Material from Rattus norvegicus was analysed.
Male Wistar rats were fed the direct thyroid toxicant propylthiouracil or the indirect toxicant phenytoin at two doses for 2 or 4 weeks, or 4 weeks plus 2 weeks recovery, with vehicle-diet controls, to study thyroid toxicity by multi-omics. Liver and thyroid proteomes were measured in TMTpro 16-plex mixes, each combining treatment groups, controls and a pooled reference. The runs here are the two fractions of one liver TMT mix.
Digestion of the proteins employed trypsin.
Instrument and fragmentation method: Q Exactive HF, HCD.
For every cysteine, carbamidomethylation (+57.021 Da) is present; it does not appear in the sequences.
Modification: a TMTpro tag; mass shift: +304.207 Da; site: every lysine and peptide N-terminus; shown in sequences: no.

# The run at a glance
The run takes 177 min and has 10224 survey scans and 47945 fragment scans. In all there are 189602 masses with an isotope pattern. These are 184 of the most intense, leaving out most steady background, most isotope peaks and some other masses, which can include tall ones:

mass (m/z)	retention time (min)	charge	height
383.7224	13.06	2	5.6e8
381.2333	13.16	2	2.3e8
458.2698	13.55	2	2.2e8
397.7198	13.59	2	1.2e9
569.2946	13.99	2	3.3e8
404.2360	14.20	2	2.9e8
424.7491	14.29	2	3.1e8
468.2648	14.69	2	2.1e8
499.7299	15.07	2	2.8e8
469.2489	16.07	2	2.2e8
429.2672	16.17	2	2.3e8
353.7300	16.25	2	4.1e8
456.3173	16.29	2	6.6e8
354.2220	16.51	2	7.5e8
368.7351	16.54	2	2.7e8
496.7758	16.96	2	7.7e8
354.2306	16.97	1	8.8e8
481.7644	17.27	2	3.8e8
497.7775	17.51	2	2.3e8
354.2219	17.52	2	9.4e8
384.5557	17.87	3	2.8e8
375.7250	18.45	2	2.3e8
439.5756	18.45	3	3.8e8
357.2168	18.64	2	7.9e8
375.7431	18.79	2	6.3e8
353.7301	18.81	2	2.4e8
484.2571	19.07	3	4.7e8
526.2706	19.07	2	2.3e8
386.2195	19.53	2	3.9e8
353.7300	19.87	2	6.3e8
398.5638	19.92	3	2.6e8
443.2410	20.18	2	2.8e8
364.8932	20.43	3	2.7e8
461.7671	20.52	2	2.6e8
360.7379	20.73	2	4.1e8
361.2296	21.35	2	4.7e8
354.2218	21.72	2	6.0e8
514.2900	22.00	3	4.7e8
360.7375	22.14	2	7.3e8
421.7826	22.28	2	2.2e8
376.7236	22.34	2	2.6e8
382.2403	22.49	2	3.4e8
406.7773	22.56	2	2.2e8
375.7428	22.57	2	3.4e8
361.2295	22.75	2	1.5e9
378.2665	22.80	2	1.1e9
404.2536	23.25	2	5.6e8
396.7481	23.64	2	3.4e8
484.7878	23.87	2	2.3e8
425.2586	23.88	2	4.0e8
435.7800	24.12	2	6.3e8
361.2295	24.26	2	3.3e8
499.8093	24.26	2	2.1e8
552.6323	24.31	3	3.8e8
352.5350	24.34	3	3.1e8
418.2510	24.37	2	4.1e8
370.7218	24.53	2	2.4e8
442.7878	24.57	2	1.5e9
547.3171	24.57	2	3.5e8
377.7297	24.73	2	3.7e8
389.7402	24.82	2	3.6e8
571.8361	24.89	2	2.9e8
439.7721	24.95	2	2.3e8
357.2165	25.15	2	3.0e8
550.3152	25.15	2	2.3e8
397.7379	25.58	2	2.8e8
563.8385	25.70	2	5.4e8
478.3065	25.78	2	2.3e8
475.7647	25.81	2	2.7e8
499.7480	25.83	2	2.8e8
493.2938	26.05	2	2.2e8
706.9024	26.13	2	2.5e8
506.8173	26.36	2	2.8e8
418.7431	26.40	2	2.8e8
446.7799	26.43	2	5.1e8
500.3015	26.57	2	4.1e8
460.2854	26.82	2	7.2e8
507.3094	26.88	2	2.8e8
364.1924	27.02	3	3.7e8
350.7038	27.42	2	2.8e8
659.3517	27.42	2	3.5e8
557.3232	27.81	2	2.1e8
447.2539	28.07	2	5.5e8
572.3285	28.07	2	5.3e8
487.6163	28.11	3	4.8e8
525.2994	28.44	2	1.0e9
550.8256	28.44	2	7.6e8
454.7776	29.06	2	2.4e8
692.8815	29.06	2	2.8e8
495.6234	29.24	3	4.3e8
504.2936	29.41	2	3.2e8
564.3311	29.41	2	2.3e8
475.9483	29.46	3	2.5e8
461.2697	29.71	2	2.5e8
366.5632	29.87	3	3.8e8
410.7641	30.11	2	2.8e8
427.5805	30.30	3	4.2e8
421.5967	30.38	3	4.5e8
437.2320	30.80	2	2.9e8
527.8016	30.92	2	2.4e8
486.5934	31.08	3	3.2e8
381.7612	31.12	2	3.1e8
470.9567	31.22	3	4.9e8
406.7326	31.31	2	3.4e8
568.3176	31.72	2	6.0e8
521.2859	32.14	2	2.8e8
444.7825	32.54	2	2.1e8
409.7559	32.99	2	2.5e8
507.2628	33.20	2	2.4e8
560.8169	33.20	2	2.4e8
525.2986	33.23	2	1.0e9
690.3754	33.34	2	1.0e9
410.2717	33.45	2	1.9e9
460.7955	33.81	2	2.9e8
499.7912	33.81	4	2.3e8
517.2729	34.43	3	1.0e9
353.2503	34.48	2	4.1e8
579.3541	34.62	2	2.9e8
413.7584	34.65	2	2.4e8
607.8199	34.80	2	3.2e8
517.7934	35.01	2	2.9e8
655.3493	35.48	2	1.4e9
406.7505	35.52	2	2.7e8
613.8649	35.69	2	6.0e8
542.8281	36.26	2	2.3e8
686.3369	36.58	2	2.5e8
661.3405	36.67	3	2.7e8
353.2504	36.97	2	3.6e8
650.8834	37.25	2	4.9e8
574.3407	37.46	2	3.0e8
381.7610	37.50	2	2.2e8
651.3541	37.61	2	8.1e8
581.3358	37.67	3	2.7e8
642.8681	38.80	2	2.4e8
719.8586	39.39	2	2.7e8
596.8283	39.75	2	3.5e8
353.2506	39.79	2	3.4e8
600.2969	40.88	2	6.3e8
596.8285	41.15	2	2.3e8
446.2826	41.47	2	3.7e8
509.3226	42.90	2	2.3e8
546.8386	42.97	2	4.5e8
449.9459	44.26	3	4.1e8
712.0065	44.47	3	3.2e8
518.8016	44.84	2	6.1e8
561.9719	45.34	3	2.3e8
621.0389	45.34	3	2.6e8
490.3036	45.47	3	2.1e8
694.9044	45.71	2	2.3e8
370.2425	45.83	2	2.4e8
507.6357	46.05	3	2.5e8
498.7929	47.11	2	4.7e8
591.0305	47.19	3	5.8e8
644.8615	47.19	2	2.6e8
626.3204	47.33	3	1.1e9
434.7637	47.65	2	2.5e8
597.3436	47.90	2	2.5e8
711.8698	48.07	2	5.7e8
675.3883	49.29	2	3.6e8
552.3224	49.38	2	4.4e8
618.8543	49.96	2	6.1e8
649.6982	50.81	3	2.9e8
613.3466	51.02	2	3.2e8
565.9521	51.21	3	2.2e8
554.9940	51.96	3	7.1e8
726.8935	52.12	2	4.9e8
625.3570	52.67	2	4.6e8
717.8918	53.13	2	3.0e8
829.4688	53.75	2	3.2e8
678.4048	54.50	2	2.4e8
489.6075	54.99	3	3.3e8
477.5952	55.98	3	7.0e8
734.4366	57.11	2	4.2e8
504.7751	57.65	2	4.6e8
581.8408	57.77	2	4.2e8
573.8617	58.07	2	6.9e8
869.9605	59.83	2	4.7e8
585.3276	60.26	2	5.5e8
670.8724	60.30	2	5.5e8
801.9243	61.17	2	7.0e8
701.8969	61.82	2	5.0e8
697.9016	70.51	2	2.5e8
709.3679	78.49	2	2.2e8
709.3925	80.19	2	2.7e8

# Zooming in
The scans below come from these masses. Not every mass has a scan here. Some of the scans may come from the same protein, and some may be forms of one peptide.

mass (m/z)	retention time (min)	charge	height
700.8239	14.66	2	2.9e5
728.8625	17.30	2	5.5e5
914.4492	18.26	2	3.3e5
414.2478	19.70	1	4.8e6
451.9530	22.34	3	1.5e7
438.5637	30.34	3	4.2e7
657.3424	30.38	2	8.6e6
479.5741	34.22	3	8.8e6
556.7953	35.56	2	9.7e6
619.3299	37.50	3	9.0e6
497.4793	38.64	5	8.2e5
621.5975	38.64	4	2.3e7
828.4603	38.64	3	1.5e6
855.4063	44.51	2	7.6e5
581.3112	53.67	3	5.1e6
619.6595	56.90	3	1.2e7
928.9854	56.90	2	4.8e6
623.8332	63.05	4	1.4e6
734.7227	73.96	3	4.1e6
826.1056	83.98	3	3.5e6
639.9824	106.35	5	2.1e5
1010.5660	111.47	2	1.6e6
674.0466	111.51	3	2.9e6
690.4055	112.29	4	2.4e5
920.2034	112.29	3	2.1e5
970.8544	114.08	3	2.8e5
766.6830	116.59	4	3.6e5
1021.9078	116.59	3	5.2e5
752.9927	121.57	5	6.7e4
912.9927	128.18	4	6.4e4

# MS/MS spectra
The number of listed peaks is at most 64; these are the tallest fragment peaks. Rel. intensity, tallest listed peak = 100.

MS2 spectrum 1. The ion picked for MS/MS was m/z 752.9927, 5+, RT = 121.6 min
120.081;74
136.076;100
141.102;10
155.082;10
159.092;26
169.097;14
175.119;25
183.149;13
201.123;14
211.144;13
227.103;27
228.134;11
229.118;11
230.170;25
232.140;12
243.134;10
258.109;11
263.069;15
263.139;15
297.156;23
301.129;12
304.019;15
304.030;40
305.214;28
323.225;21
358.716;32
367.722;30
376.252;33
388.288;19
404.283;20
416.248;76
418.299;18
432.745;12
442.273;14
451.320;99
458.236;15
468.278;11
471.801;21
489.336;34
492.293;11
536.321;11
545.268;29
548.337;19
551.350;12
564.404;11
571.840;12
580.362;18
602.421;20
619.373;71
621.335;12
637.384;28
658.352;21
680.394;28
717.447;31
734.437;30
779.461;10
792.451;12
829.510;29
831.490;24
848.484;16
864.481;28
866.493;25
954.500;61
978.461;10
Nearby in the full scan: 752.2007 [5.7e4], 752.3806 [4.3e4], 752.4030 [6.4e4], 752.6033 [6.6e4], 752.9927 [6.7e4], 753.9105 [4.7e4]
ID: AATAPLLEAVDNLSAFASNPEFSSVPAQISPEGR, fairly confident
From: Talin 1 (Tln1, G3V852)
Peaks accounted for: 120.08 is immonium F; 175.12 is y1; 232.14 is y2; 297.16 is int PAQ; 305.21 is tag ion; 376.25 is b1; 458.24 is y4; 545.27 is y5; 548.34 is b3; 619.37 is b4; 658.35 is y6; 829.51 is b6; 954.50 is y9

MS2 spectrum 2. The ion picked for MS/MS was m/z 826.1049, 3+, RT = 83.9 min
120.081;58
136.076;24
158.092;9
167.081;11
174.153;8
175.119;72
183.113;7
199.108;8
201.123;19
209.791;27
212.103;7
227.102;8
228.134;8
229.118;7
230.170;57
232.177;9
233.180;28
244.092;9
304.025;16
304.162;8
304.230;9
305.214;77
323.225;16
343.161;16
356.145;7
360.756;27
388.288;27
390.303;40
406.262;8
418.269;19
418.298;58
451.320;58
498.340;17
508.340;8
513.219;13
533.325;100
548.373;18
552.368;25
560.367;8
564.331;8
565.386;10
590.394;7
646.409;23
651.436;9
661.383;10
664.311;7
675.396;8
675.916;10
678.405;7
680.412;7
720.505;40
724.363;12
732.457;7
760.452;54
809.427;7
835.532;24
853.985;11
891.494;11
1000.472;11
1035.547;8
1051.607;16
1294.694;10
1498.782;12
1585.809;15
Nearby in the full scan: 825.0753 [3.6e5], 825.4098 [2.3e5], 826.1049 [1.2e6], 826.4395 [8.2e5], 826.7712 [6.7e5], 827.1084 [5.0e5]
ID: IDINMSGFNETDDLKR, confident
From: Plastin-3 (Pls3, Q63598)
Peaks accounted for: 120.08 is immonium F; 158.09 is y1-NH3; 175.12 is y1; 201.12 is int DI-CO; 228.13 is int IN; 229.12 is int DI; 244.09 is int NE; 305.21 is tag ion; 343.16 is int DIN; 360.76 is y3^2+; 390.30 is a1; 418.27 is y4^2+; 418.30 is b1; 533.33 is b2; 590.39 is y2-NH3; 646.41 is b3; 720.51 is y3; 732.46 is a4; 760.45 is b4; 835.53 is y4; 891.49 is b5; 1035.55 is b7; 1051.61 is y6; 1294.69 is y8; 1498.78 is y10; 1585.81 is y11

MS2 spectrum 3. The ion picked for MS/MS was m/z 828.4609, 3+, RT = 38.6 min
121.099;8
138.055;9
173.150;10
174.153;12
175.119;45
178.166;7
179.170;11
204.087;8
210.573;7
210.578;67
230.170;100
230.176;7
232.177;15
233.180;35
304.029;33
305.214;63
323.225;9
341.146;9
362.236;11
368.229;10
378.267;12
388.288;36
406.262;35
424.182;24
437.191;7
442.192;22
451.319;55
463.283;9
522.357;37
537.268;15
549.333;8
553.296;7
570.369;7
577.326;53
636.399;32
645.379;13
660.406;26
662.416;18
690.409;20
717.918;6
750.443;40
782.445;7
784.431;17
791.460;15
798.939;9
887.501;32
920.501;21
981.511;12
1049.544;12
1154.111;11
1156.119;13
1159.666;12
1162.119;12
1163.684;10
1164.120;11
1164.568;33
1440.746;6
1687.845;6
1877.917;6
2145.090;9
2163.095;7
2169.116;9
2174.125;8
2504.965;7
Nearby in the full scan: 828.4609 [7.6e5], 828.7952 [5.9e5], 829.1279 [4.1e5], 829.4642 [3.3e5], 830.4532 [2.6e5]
ID: TGNLTEEDKHNNAK, confident
From: Plastin-3 (Pls3, Q63598)
Peaks accounted for: 305.21 is tag ion; 378.27 is a1; 406.26 is b1; 437.19 is int HNNA; 451.32 is y1; 463.28 is b2; 522.36 is y2; 549.33 is a3; 577.33 is b3; 636.40 is y3; 660.41 is y6^2+; 662.42 is a4; 690.41 is b4; 717.92 is y7^2+; 750.44 is y4; 782.45 is y8^2+; 791.46 is b5; 798.94 is b9^2+; 887.50 is y5; 920.50 is b6; 981.51 is b12^2+; 1049.54 is b7; 1164.57 is b8

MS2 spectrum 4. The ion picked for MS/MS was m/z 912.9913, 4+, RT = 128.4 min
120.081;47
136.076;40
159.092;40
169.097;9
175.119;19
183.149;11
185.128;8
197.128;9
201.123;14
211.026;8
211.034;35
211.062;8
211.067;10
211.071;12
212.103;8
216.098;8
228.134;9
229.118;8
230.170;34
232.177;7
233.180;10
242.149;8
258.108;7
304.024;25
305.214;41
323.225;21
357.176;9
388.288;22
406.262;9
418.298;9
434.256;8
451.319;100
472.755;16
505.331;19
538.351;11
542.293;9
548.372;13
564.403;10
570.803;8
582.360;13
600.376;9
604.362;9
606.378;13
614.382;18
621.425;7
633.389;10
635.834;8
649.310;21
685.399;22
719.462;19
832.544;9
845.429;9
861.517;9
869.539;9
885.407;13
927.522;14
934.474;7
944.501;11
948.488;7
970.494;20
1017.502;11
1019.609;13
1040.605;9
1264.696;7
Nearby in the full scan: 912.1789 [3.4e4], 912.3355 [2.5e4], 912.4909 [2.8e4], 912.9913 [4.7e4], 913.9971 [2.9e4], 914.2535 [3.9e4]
ID: EGISQEALHTQMLTAVQEISHLIEPLASAAR via the M+1 peak, fairly confident
From: Talin 1 (Tln1, G3V852)
Peaks accounted for: 175.12 is y1; 305.21 is tag ion; 406.26 is a1; 434.26 is b1; 604.36 is b3; 685.40 is y7; 927.52 is y9; 948.49 is b6; 1040.61 is y10; 1264.70 is y12

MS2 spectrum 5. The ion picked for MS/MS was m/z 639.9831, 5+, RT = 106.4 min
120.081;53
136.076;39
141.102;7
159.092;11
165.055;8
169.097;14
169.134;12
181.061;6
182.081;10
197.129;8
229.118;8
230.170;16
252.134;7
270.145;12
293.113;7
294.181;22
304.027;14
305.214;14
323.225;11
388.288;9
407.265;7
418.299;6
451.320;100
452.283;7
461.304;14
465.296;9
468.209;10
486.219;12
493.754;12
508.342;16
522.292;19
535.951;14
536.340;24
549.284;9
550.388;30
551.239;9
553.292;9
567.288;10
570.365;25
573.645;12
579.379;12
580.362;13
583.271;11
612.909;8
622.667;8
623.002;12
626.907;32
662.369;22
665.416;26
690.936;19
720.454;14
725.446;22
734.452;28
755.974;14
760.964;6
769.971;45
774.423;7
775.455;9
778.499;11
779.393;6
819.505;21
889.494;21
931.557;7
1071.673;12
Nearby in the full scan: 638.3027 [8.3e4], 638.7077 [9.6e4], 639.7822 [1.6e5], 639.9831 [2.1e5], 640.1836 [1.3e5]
ID: GVAGALRPLLQSAVPATSEPPVLDVK via the M+2 peak, confident
From: Cytochrome b-c1 complex subunit Rieske, mitochondrial (Uqcrfs1, P20788)
Peaks accounted for: 141.10 is int PA-CO; 169.10 is int PA; 169.13 is int VP-CO; 197.13 is int VP; 229.12 is int LD; 252.13 is int PAT-H2O; 270.15 is int PAT; 294.18 is int PPV; 305.21 is tag ion; 407.27 is int PPVL; 451.32 is y1; 452.28 is int PLLQ; 461.30 is b2; 465.30 is b7^2+; 486.22 is int PATSE; 522.29 is int PPVLD; 536.34 is y7^2+; 550.39 is y2; 570.37 is b9^2+; 583.27 is int PATSEP; 626.91 is b10^2+; 665.42 is y3; 690.94 is b11^2+; 725.45 is b12-H2O^2+; 734.45 is b12^2+; 760.96 is b13-H2O^2+; 769.97 is b13^2+; 778.50 is y4; 819.51 is b14^2+; 1071.67 is y7

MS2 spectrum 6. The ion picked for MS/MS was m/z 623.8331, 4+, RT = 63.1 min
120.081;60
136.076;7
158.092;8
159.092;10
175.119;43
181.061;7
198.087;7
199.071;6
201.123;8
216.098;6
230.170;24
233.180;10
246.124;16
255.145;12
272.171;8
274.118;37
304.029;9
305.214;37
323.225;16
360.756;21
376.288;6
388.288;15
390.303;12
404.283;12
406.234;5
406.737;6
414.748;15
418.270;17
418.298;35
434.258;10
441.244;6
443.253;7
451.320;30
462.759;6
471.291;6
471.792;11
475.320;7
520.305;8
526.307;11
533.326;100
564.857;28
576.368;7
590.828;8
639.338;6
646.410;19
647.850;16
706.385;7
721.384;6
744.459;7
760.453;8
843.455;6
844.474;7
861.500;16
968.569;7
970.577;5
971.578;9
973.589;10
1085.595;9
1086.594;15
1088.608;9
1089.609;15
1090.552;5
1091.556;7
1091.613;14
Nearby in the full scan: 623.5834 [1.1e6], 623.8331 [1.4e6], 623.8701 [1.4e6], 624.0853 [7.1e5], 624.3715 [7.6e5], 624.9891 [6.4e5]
Against scan 2, this peptide measures about 16.01 Da heavier. Shared peaks include that scan's b1, b2, b3, b4, y1, y3^2+ and y4^2+.
ID: IDINM(+15.99)SGFNETDDLKR, fairly confident
From: Plastin-3 (Pls3, Q63598)
Peaks accounted for: 120.08 is immonium F; 158.09 is y1-NH3; 175.12 is y1; 305.21 is tag ion; 360.76 is y3^2+; 390.30 is a1; 418.27 is y4^2+; 418.30 is b1; 526.31 is y6^2+; 533.33 is b2; 590.83 is y7^2+; 639.34 is y8-NH3^2+; 646.41 is b3; 647.85 is y8^2+; 721.38 is y9^2+; 760.45 is b4

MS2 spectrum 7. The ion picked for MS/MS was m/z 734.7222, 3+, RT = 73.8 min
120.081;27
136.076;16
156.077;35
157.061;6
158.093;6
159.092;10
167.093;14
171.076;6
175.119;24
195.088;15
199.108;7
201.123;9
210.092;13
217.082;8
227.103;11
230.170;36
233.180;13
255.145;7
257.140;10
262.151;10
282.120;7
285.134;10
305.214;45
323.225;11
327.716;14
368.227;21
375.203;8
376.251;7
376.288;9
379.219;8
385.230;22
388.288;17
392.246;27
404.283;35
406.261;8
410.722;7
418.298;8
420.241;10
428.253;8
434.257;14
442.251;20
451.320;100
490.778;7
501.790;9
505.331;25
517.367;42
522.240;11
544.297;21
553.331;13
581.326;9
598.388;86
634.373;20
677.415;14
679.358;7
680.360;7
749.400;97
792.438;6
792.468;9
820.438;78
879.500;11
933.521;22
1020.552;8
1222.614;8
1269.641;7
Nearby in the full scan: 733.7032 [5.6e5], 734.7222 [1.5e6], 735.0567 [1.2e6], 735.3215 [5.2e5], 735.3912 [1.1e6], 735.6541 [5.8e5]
ID: SLEDALSSDTSGHFK, confident
From: Annexin A6 (Anxa6, P48037)
Peaks accounted for: 120.08 is immonium F; 167.09 is int GH-CO; 195.09 is int GH; 201.12 is int LS; 217.08 is int DT; 257.14 is int HF-CO; 282.12 is int SGH; 285.13 is int HF; 305.21 is tag ion; 368.23 is y3^2+; 392.25 is b1; 451.32 is y1; 490.78 is y6^2+; 505.33 is b2; 598.39 is y2; 634.37 is b3; 749.40 is b4; 792.44 is a5; 792.47 is y4; 820.44 is b5; 879.50 is y5; 933.52 is b6; 1020.55 is b7; 1222.61 is b9; 1269.64 is y9

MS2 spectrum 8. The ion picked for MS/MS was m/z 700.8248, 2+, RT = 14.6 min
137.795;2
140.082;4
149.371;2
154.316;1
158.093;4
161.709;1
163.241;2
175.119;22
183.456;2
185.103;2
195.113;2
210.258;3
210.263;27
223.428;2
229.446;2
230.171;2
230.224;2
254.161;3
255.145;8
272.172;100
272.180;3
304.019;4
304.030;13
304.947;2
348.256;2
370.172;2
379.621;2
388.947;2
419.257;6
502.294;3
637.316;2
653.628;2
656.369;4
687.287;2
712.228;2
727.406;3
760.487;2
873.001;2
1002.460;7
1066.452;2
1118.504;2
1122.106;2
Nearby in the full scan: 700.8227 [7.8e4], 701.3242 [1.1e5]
ID: no reliable match

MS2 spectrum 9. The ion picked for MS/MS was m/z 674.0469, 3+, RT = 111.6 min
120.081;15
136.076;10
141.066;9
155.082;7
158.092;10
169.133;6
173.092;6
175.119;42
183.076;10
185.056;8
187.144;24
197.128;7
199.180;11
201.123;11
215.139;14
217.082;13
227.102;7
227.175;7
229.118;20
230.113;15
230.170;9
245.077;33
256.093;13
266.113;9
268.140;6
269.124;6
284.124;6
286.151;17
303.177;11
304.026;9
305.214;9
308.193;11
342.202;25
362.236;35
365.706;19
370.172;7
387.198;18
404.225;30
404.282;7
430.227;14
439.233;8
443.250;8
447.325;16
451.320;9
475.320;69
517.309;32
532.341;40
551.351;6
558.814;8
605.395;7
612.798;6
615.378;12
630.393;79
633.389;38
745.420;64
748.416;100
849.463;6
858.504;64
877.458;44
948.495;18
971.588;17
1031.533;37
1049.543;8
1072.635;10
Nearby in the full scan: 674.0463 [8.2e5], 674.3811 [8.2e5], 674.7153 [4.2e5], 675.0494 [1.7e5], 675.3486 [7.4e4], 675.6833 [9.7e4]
ID: GIGTDEATIIDIITQR, confident
From: Annexin A6 (Anxa6, P48037)
Peaks accounted for: 155.08 is int AT-H2O; 158.09 is y1-NH3; 173.09 is int AT; 175.12 is y1; 187.14 is int TI-CO; 197.13 is int TI-H2O; 199.18 is int II-CO; 201.12 is int ID-CO; 215.14 is int TI; 217.08 is int TD; 227.18 is int II; 229.12 is int ID; 230.11 is int TQ; 245.08 is int DE; 286.15 is y2-NH3; 303.18 is y2; 305.21 is tag ion; 342.20 is int IID; 362.24 is b1; 387.20 is y3-NH3; 404.23 is y3; 443.25 is int TIID; 447.33 is a2; 475.32 is b2; 517.31 is y4; 532.34 is b3; 605.40 is a4; 615.38 is b4-H2O; 630.39 is y5; 633.39 is b4; 745.42 is y6; 748.42 is b5; 849.46 is a6; 858.50 is y7; 877.46 is b6; 948.50 is b7; 971.59 is y8; 1031.53 is b8-H2O; 1049.54 is b8; 1072.64 is y9

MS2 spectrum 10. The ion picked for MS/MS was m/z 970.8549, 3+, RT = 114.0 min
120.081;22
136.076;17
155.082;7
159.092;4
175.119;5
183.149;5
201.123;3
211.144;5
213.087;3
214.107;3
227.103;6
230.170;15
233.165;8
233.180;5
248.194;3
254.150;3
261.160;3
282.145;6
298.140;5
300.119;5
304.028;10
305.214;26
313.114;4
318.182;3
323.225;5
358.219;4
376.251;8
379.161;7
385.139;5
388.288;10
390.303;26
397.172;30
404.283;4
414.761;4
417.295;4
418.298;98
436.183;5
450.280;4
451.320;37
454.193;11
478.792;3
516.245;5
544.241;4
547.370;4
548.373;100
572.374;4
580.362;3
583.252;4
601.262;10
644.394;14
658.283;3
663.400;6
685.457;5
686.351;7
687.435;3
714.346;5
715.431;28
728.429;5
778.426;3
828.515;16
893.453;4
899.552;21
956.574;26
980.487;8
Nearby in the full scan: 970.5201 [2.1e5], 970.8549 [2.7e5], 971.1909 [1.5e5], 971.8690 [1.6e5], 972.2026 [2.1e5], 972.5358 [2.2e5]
ID: IPEALAGPPSDFGLFLSDDDPK via the M+1 peak, confident
From: Talin 1 (Tln1, G3V852)
Peaks accounted for: 120.08 is immonium F; 155.08 is int GP; 201.12 is int LS; 213.09 is int DP; 227.10 is int PE; 233.17 is int LF-CO; 261.16 is int LF; 282.15 is int PPS; 298.14 is int PEA; 300.12 is int PSD; 305.21 is tag ion; 318.18 is int FGL; 390.30 is a1; 397.17 is int PPSD; 418.30 is b1; 451.32 is y1; 544.24 is int PPSDF; 548.37 is y2; 601.26 is int PPSDFG; 644.39 is b3; 663.40 is y3; 687.44 is a4; 715.43 is b4; 778.43 is y4; 828.52 is b5; 893.45 is y5; 899.55 is b6; 956.57 is b7; 980.49 is y6

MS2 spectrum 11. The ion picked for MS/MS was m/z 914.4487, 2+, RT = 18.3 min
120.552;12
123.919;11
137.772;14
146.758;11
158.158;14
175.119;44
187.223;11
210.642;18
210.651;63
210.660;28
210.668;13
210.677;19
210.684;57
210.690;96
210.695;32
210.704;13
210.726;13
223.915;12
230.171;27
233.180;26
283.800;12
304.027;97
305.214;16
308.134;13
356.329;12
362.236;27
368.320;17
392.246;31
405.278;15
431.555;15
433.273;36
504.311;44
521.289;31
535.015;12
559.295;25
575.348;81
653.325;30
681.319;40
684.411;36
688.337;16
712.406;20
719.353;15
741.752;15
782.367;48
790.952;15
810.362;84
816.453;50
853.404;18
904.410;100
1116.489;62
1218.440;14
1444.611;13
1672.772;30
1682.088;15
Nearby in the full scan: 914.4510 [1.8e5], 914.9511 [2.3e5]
ID: GAAAHPDSEEQQQR, confident
From: Talin 1 (Tln1, G3V852)
Peaks accounted for: 175.12 is y1; 305.21 is tag ion; 362.24 is b1; 405.28 is a2; 433.27 is b2; 504.31 is b3; 559.30 is y4; 575.35 is b4; 684.41 is a5; 688.34 is y5; 712.41 is b5; 904.41 is y7; 1116.49 is y9

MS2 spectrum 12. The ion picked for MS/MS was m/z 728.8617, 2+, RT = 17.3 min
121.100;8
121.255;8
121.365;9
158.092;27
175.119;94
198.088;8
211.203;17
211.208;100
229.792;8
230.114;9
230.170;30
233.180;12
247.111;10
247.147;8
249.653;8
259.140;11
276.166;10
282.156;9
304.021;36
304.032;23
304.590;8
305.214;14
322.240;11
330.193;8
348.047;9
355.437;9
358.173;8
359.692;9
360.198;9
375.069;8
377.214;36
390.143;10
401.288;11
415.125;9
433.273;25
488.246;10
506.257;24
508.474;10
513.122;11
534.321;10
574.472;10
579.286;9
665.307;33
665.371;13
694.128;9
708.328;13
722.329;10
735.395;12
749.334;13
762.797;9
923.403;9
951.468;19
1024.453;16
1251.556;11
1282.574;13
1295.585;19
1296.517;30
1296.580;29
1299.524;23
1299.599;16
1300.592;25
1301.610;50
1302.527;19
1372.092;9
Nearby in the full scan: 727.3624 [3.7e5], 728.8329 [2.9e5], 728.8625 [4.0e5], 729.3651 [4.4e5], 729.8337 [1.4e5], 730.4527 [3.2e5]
ID: QTSNSEETTR, confident
From: V-set and immunoglobulin domain containing 4 (Vsig4, F7FEU1)
Peaks accounted for: 158.09 is y1-NH3; 175.12 is y1; 259.14 is y2-NH3; 276.17 is y2; 305.21 is tag ion; 377.21 is y3; 433.27 is b1; 488.25 is y4-H2O; 506.26 is y4; 534.32 is b2; 722.33 is y6; 735.40 is b4; 923.40 is y8; 951.47 is b6; 1024.45 is y9

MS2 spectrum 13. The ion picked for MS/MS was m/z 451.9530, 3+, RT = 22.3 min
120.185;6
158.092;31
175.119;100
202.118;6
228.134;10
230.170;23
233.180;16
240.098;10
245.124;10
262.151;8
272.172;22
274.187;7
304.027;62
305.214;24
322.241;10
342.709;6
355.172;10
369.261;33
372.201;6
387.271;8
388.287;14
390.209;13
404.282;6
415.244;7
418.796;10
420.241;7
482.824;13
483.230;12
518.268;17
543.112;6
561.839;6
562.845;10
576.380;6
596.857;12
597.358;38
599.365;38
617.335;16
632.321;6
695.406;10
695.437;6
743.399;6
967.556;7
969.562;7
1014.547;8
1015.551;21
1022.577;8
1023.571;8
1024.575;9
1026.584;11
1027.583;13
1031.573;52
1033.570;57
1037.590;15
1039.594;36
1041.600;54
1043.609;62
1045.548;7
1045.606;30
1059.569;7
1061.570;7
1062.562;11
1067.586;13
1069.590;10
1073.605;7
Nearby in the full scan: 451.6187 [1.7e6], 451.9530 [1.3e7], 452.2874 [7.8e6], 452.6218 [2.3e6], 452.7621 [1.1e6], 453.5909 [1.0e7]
ID: KVAQGSR, doubtful or KVQAGSR, doubtful or KVAGQSR, doubtful
From: Retinal guanylyl cyclase 1 (Gucy2e, P51840), if the peptide is right
Peaks accounted for (first sequence): 158.09 is y1-NH3; 175.12 is y1; 245.12 is y2-NH3; 262.15 is y2; 305.21 is tag ion; 369.26 is b1^2+; 418.80 is b2^2+; 518.27 is y5; 617.34 is y6

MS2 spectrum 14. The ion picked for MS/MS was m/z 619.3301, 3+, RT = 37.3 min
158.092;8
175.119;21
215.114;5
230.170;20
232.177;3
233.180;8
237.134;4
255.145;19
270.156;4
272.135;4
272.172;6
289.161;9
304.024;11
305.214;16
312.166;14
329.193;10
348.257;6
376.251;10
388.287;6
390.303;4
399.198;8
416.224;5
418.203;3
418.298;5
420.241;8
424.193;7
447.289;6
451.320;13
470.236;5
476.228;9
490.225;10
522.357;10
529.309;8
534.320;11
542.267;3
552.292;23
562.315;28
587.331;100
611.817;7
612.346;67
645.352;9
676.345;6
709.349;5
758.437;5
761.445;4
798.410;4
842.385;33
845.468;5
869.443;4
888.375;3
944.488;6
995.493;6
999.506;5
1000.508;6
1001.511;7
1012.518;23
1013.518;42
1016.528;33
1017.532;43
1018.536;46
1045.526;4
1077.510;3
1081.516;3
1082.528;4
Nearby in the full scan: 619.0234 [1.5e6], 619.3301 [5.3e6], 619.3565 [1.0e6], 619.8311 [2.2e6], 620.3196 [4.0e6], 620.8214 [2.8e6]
ID: DYSGDHVQQAK, fairly confident
From: V-set and immunoglobulin domain containing 4 (Vsig4, F7FEU1)
Peaks accounted for: 305.21 is tag ion; 420.24 is b1; 451.32 is y1; 490.23 is b6^2+; 522.36 is y2; 709.35 is b4-H2O; 761.45 is y4-NH3; 842.39 is b5

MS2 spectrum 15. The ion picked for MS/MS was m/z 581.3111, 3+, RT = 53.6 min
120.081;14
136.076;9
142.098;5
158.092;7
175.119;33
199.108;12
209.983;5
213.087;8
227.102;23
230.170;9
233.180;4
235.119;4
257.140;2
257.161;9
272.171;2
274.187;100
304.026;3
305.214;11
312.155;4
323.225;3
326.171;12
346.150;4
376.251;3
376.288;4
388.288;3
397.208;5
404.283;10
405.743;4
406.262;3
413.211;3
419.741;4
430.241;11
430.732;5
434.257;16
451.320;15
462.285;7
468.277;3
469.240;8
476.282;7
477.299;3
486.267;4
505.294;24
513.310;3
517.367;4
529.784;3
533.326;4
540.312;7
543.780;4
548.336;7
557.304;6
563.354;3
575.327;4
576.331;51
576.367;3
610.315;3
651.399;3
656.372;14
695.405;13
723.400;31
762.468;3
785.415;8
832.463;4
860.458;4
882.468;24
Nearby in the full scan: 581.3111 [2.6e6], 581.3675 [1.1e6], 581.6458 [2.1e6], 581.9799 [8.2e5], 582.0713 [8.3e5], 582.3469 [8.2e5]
ID: EAAFHPEVAPDVR, confident
From: Talin 1 (Tln1, G3V852)
Peaks accounted for: 120.08 is immonium F; 158.09 is y1-NH3; 175.12 is y1; 199.11 is int PE-CO; 213.09 is int PD; 227.10 is int PE; 235.12 is int HP; 257.16 is y2-NH3; 274.19 is y2; 305.21 is tag ion; 312.16 is int PDV; 326.17 is int PEV; 397.21 is int PEVA; 406.26 is a1; 430.73 is b5^2+; 434.26 is b1; 469.24 is y4-NH3; 477.30 is a2; 486.27 is y4; 505.29 is b2; 543.78 is b7^2+; 548.34 is a3; 557.30 is y5; 576.33 is b3; 610.32 is y11-H2O^2+; 656.37 is y6; 695.41 is a4; 723.40 is b4; 785.42 is y7; 832.46 is a5; 860.46 is b5; 882.47 is y8

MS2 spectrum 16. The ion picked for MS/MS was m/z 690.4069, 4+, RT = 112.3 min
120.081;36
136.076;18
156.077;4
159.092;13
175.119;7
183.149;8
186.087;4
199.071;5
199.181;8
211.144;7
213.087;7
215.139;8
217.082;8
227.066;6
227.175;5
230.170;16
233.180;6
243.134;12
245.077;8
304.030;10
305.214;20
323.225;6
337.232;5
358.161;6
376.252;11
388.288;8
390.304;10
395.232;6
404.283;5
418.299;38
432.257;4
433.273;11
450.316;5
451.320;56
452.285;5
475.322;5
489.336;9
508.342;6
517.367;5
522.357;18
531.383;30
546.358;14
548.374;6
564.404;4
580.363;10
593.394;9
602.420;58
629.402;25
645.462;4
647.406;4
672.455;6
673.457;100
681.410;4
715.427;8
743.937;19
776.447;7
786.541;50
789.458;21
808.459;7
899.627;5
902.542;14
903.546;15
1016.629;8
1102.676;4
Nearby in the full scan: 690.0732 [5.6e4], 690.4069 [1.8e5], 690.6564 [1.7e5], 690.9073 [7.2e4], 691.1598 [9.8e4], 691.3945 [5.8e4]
ID: LLAALLEDEGGN(+0.98)GRPLLQAAK, confident
From: Talin 1 (Tln1, G3V852)
Peaks accounted for: 183.15 is int PL-CO; 199.18 is int LL-CO; 211.14 is int PL; 215.14 is int LE-CO; 217.08 is int ED-CO; 227.07 is int ED-H2O; 227.18 is int LL; 243.13 is int LE; 245.08 is int ED; 305.21 is tag ion; 358.16 is int LED; 390.30 is a1; 418.30 is b1; 451.32 is y1; 452.29 is int PLLQ; 522.36 is y2; 531.38 is b2; 593.39 is y3; 602.42 is b3; 629.40 is y9^2+; 645.46 is a4; 673.46 is b4; 715.43 is y11^2+; 743.94 is y12^2+; 786.54 is b5; 808.46 is y13^2+; 899.63 is b6

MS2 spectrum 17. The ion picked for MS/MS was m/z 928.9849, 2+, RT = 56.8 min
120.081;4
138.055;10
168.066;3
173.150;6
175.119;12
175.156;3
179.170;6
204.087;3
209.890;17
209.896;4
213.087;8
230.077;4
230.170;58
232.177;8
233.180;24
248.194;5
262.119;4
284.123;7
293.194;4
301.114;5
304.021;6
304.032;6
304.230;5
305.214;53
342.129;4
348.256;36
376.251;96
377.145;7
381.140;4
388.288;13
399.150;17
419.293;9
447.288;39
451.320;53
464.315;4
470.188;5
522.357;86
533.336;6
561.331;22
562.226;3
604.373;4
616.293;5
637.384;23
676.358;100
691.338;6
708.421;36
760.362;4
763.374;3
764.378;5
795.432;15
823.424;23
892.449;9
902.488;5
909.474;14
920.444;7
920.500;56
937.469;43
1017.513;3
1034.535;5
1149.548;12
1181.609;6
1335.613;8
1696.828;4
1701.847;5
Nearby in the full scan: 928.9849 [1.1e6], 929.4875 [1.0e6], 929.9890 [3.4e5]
ID: AANDFNPDADAK, confident
From: Annexin A6 (Anxa6, P48037)
Peaks accounted for: 120.08 is immonium F; 213.09 is int PD; 230.08 is int ND; 262.12 is int FN; 284.12 is int PDA; 301.11 is int AND; 305.21 is tag ion; 348.26 is a1; 376.25 is b1; 377.15 is int NDF; 399.15 is int PDAD; 419.29 is a2; 447.29 is b2; 451.32 is y1; 470.19 is int PDADA; 522.36 is y2; 533.34 is a3; 561.33 is b3; 637.38 is y3; 676.36 is b4; 708.42 is y4; 795.43 is a5; 823.42 is b5; 902.49 is y6-H2O; 909.47 is a6; 920.44 is b6-NH3; 920.50 is y6; 937.47 is b6; 1149.55 is b8; 1181.61 is y8; 1335.61 is b10

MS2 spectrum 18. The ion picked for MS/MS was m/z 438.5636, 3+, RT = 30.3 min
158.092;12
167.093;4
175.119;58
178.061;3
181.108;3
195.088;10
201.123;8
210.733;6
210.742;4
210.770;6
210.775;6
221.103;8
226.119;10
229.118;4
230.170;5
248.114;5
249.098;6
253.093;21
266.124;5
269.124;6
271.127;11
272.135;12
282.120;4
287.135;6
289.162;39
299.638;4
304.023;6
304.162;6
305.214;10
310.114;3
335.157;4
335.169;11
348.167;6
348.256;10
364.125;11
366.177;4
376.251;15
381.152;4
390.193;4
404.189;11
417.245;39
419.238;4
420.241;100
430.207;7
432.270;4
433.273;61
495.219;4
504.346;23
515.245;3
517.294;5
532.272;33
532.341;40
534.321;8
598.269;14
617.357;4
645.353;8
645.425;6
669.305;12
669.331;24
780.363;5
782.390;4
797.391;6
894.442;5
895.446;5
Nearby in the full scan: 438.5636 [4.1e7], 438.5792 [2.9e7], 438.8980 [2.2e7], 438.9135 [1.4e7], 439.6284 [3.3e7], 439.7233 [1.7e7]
ID: DPQHDLER, confident
From: Cytochrome b-c1 complex subunit Rieske, mitochondrial (Uqcrfs1, P20788)
Peaks accounted for: 158.09 is y1-NH3; 175.12 is y1; 201.12 is int DL-CO; 226.12 is int PQ; 229.12 is int DL; 253.09 is int HD; 266.12 is int QH; 287.14 is y2-NH3; 304.16 is y2; 305.21 is tag ion; 335.17 is y5^2+; 366.18 is int HDL; 381.15 is int QHD; 390.19 is y6-H2O^2+; 417.25 is y3; 420.24 is b1; 495.22 is int HDLE; 515.25 is y4-NH3; 517.29 is b2; 532.27 is y4; 617.36 is a3; 645.35 is b3; 669.33 is y5; 780.36 is y6-NH3; 797.39 is y6; 894.44 is y7; 895.45 is y7 13C

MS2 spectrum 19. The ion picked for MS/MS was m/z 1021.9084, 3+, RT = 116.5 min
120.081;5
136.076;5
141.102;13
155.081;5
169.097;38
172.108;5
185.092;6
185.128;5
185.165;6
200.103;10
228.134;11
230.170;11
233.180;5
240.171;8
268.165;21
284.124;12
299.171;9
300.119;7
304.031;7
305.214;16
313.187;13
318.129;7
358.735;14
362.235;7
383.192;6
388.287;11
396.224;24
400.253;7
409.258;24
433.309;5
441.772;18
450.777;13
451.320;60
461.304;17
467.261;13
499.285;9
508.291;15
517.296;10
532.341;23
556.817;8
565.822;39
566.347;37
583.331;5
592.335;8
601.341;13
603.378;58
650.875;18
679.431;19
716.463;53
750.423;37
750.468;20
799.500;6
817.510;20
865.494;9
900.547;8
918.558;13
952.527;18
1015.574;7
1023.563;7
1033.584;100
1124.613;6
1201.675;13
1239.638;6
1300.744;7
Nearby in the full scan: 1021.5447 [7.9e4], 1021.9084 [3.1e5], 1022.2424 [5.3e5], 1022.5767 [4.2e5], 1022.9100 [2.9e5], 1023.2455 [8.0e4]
ID: GVAALTTDPAVQAIVLDTASDALDK, confident
From: Talin 1 (Tln1, G3V852)
Peaks accounted for: 141.10 is int PA-CO; 169.10 is int PA; 172.11 is int QA-CO; 185.13 is int AL; 200.10 is int QA; 228.13 is int VQ; 268.17 is int PAV; 284.12 is int DPA; 299.17 is int AVQ; 300.12 is int TTD-H2O; 305.21 is tag ion; 313.19 is int QAI; 318.13 is int TTD; 362.24 is b1; 383.19 is int DPAV; 396.22 is int PAVQ; 433.31 is a2; 451.32 is y1; 461.30 is b2; 467.26 is int PAVQA; 532.34 is b3; 566.35 is y2; 603.38 is b4; 679.43 is y3; 716.46 is b5; 750.47 is y4; 799.50 is b6-H2O; 817.51 is b6; 865.49 is y5; 900.55 is b7-H2O; 918.56 is b7; 952.53 is y6; 1015.57 is b8-H2O; 1023.56 is y7; 1033.58 is b8; 1124.61 is y8; 1201.68 is b10; 1239.64 is y9; 1300.74 is b11

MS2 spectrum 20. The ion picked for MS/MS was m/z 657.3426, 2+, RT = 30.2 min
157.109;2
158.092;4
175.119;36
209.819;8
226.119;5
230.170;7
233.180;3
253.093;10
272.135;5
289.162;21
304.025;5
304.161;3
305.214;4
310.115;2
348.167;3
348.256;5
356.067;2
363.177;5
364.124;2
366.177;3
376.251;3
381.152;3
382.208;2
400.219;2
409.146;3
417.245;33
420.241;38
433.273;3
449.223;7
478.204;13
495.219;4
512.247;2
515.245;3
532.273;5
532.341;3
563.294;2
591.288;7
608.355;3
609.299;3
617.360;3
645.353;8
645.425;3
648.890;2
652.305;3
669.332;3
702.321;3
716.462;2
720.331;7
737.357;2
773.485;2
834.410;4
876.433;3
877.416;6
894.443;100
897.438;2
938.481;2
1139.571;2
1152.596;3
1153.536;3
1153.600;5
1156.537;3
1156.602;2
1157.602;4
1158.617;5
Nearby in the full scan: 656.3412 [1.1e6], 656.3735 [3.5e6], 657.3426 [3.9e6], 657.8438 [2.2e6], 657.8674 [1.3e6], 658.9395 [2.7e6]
Same neutral mass as scan 18, at another charge and at about the same time. Recurring here: that scan's b1, b3, y1, y2, y3, y4, y5 and y7.
ID: DPQHDLER, confident
From: Cytochrome b-c1 complex subunit Rieske, mitochondrial (Uqcrfs1, P20788)
Peaks accounted for: 157.11 is y1-H2O; 158.09 is y1-NH3; 175.12 is y1; 226.12 is int PQ; 253.09 is int HD; 304.16 is y2; 305.21 is tag ion; 363.18 is int PQH; 366.18 is int HDL; 381.15 is int QHD; 400.22 is y3-NH3; 417.25 is y3; 420.24 is b1; 449.22 is b5^2+; 478.20 is int PQHD; 495.22 is int HDLE; 515.25 is y4-NH3; 532.27 is y4; 591.29 is int PQHDL; 617.36 is a3; 645.35 is b3; 652.31 is y5-NH3; 669.33 is y5; 720.33 is int PQHDLE; 876.43 is y7-H2O; 877.42 is y7-NH3; 894.44 is y7; 897.44 is b5; 1139.57 is b7

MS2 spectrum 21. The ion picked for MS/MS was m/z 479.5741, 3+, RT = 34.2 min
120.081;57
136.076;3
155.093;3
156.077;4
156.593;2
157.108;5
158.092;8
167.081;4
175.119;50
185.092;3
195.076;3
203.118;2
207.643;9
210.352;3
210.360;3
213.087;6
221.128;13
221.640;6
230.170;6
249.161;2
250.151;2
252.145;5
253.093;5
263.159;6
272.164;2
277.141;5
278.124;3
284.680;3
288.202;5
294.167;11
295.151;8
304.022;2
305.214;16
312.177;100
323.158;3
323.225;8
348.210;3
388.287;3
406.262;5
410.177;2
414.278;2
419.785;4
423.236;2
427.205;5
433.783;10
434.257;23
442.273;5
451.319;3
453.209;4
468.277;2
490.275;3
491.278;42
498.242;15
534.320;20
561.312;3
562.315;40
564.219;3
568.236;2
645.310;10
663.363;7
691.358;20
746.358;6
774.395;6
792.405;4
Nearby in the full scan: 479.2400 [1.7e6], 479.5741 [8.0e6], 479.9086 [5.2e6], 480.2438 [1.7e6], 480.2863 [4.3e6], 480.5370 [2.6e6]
ID: EGAETFADHR, confident
From: Talin 1 (Tln1, G3V852)
Peaks accounted for: 120.08 is immonium F; 156.59 is y2^2+; 157.11 is y1-H2O; 158.09 is y1-NH3; 175.12 is y1; 253.09 is int DH; 294.17 is y2-H2O; 295.15 is y2-NH3; 305.21 is tag ion; 312.18 is y2; 323.16 is y5^2+; 406.26 is a1; 410.18 is y3-NH3; 427.21 is y3; 434.26 is b1; 491.28 is b2; 498.24 is y4; 534.32 is a3; 562.32 is b3; 645.31 is y5; 663.36 is a4; 691.36 is b4; 746.36 is y6; 774.40 is b5-H2O; 792.41 is b5

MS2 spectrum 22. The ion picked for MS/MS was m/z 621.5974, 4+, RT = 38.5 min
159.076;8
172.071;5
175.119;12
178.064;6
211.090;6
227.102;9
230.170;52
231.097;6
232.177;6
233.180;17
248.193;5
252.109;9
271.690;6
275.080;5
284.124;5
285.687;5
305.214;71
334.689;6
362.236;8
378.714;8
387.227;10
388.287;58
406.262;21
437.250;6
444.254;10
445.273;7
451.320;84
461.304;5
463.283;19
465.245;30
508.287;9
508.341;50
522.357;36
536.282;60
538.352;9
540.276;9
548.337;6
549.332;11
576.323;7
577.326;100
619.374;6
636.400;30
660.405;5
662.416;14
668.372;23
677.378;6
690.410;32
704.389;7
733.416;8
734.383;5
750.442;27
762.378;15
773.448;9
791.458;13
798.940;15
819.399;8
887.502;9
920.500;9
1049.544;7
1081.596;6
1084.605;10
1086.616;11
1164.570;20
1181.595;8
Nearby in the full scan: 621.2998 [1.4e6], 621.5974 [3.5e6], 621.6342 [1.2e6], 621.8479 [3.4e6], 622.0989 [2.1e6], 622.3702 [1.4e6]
The same neutral mass as scan 3, at another charge and at about the same time. The peaks in common include that scan's b8, b9^2+, y1, y2, y3, y4, y5 and y6^2+.
ID: TGNLTEEDKHNNAK, confident
From: Plastin-3 (Pls3, Q63598)
Peaks accounted for: 172.07 is int GN; 231.10 is int TE; 252.11 is int HN; 305.21 is tag ion; 406.26 is b1; 444.25 is y5^2+; 445.27 is b2-H2O; 451.32 is y1; 463.28 is b2; 522.36 is y2; 548.34 is int DK; 549.33 is a3; 577.33 is b3; 619.37 is y3-NH3; 636.40 is y3; 660.41 is y6^2+; 662.42 is a4; 677.38 is int EDK; 690.41 is b4; 733.42 is y4-NH3; 750.44 is y4; 773.45 is b5-H2O; 791.46 is b5; 798.94 is b9^2+; 887.50 is y5; 920.50 is b6; 1049.54 is b7; 1164.57 is b8

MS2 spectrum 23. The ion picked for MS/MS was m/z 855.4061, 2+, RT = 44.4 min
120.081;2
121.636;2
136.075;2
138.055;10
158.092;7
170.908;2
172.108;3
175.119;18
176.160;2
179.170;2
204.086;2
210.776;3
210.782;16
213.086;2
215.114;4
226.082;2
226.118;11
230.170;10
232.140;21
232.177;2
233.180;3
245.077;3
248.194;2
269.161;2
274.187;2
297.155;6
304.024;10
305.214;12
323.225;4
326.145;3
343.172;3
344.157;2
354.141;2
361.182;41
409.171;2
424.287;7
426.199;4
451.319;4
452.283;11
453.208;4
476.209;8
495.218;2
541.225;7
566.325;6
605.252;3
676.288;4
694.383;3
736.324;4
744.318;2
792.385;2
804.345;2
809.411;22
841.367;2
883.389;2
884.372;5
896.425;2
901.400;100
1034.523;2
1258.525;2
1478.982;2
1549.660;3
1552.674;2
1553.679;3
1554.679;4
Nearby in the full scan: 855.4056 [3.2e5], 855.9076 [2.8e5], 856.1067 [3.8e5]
ID: FNQDPQAEDEGR, confident
From: Arginyl-tRNA--protein transferase 1 (Ate1, A0A8I6AL43)
Peaks accounted for: 120.08 is immonium F; 158.09 is y1-NH3; 175.12 is y1; 213.09 is int DP; 215.11 is y2-NH3; 226.12 is int PQ; 232.14 is y2; 245.08 is int ED; 297.16 is int PQA; 305.21 is tag ion; 343.17 is y3-H2O; 344.16 is y3-NH3; 361.18 is y3; 424.29 is a1; 426.20 is int PQAE; 452.28 is b1; 476.21 is y4; 541.23 is int PQAED; 566.33 is b2; 605.25 is y5; 676.29 is y6; 694.38 is b3; 792.39 is b4-NH3; 804.35 is y7; 809.41 is b4; 883.39 is y8-H2O; 884.37 is y8-NH3; 901.40 is y8; 1034.52 is b6; 1258.53 is y11

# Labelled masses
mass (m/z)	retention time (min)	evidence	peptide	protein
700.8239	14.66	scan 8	no label	-
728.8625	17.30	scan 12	QTSNSEETTR	Vsig4
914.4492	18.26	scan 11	GAAAHPDSEEQQQR	Tln1
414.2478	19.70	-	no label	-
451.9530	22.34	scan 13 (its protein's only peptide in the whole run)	KVAQGSR (only a guess)	Gucy2e, if the peptide is right (rests on one peptide)
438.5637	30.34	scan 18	DPQHDLER	Uqcrfs1
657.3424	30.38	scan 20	DPQHDLER	Uqcrfs1
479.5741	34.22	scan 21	EGAETFADHR	Tln1
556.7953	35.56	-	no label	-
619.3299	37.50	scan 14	DYSGDHVQQAK	Vsig4
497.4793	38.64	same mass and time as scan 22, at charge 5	TGNLTEEDKHNNAK	Pls3
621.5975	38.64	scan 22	TGNLTEEDKHNNAK	Pls3
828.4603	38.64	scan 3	TGNLTEEDKHNNAK	Pls3
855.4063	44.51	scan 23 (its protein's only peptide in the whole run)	FNQDPQAEDEGR	Ate1 (rests on one peptide)
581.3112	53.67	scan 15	EAAFHPEVAPDVR	Tln1
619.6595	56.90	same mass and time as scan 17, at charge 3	AANDFNPDADAK	Anxa6
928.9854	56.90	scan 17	AANDFNPDADAK	Anxa6
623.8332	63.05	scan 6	IDINM(+15.99)SGFNETDDLKR	Pls3
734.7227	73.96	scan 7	SLEDALSSDTSGHFK	Anxa6
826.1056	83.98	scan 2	IDINMSGFNETDDLKR	Pls3
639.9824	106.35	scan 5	GVAGALRPLLQSAVPATSEPPVLDVK via the M+2 peak	Uqcrfs1
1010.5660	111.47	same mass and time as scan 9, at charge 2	GIGTDEATIIDIITQR	Anxa6
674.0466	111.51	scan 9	GIGTDEATIIDIITQR	Anxa6
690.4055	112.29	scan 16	LLAALLEDEGGN(+0.98)GRPLLQAAK	Tln1
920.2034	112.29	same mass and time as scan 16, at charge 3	LLAALLEDEGGN(+0.98)GRPLLQAAK	Tln1
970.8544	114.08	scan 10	IPEALAGPPSDFGLFLSDDDPK via the M+1 peak	Tln1
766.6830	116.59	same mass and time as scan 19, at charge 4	GVAALTTDPAVQAIVLDTASDALDK	Tln1
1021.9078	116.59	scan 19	GVAALTTDPAVQAIVLDTASDALDK	Tln1
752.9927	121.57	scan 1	AATAPLLEAVDNLSAFASNPEFSSVPAQISPEGR	Tln1
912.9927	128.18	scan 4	EGISQEALHTQMLTAVQEISHLIEPLASAAR via the M+1 peak	Tln1

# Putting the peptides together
- Scans 1, 4, 10, 11, 15, 16, 19 and 21: 8 peptides of Talin 1 (Tln1, G3V852). These scans cover residues 36-57, 642-662, 925-938, 1186-1210, 1609-1642, 1740-1770, 2056-2065 and 2270-2282 of its 2590 residues.
- Scans 2, 3, 6 and 22: 2 peptides of Plastin-3 (Pls3, Q63598). These scans cover residues 321-336 and 574-587 of its 630 residues.
- Scans 5, 18 and 20: 2 peptides of Cytochrome b-c1 complex subunit Rieske, mitochondrial (Uqcrfs1, P20788). These scans cover residues 21-46 and 197-204 of its 274 residues.
- Scans 7, 9 and 17: 3 peptides of Annexin A6 (Anxa6, P48037). These scans cover residues 359-370, 378-393 and 484-498 of its 673 residues.
- Scans 12 and 14: 2 peptides of V-set and immunoglobulin domain containing 4 (Vsig4, F7FEU1). These scans cover residues 71-81 and 231-240 of its 285 residues.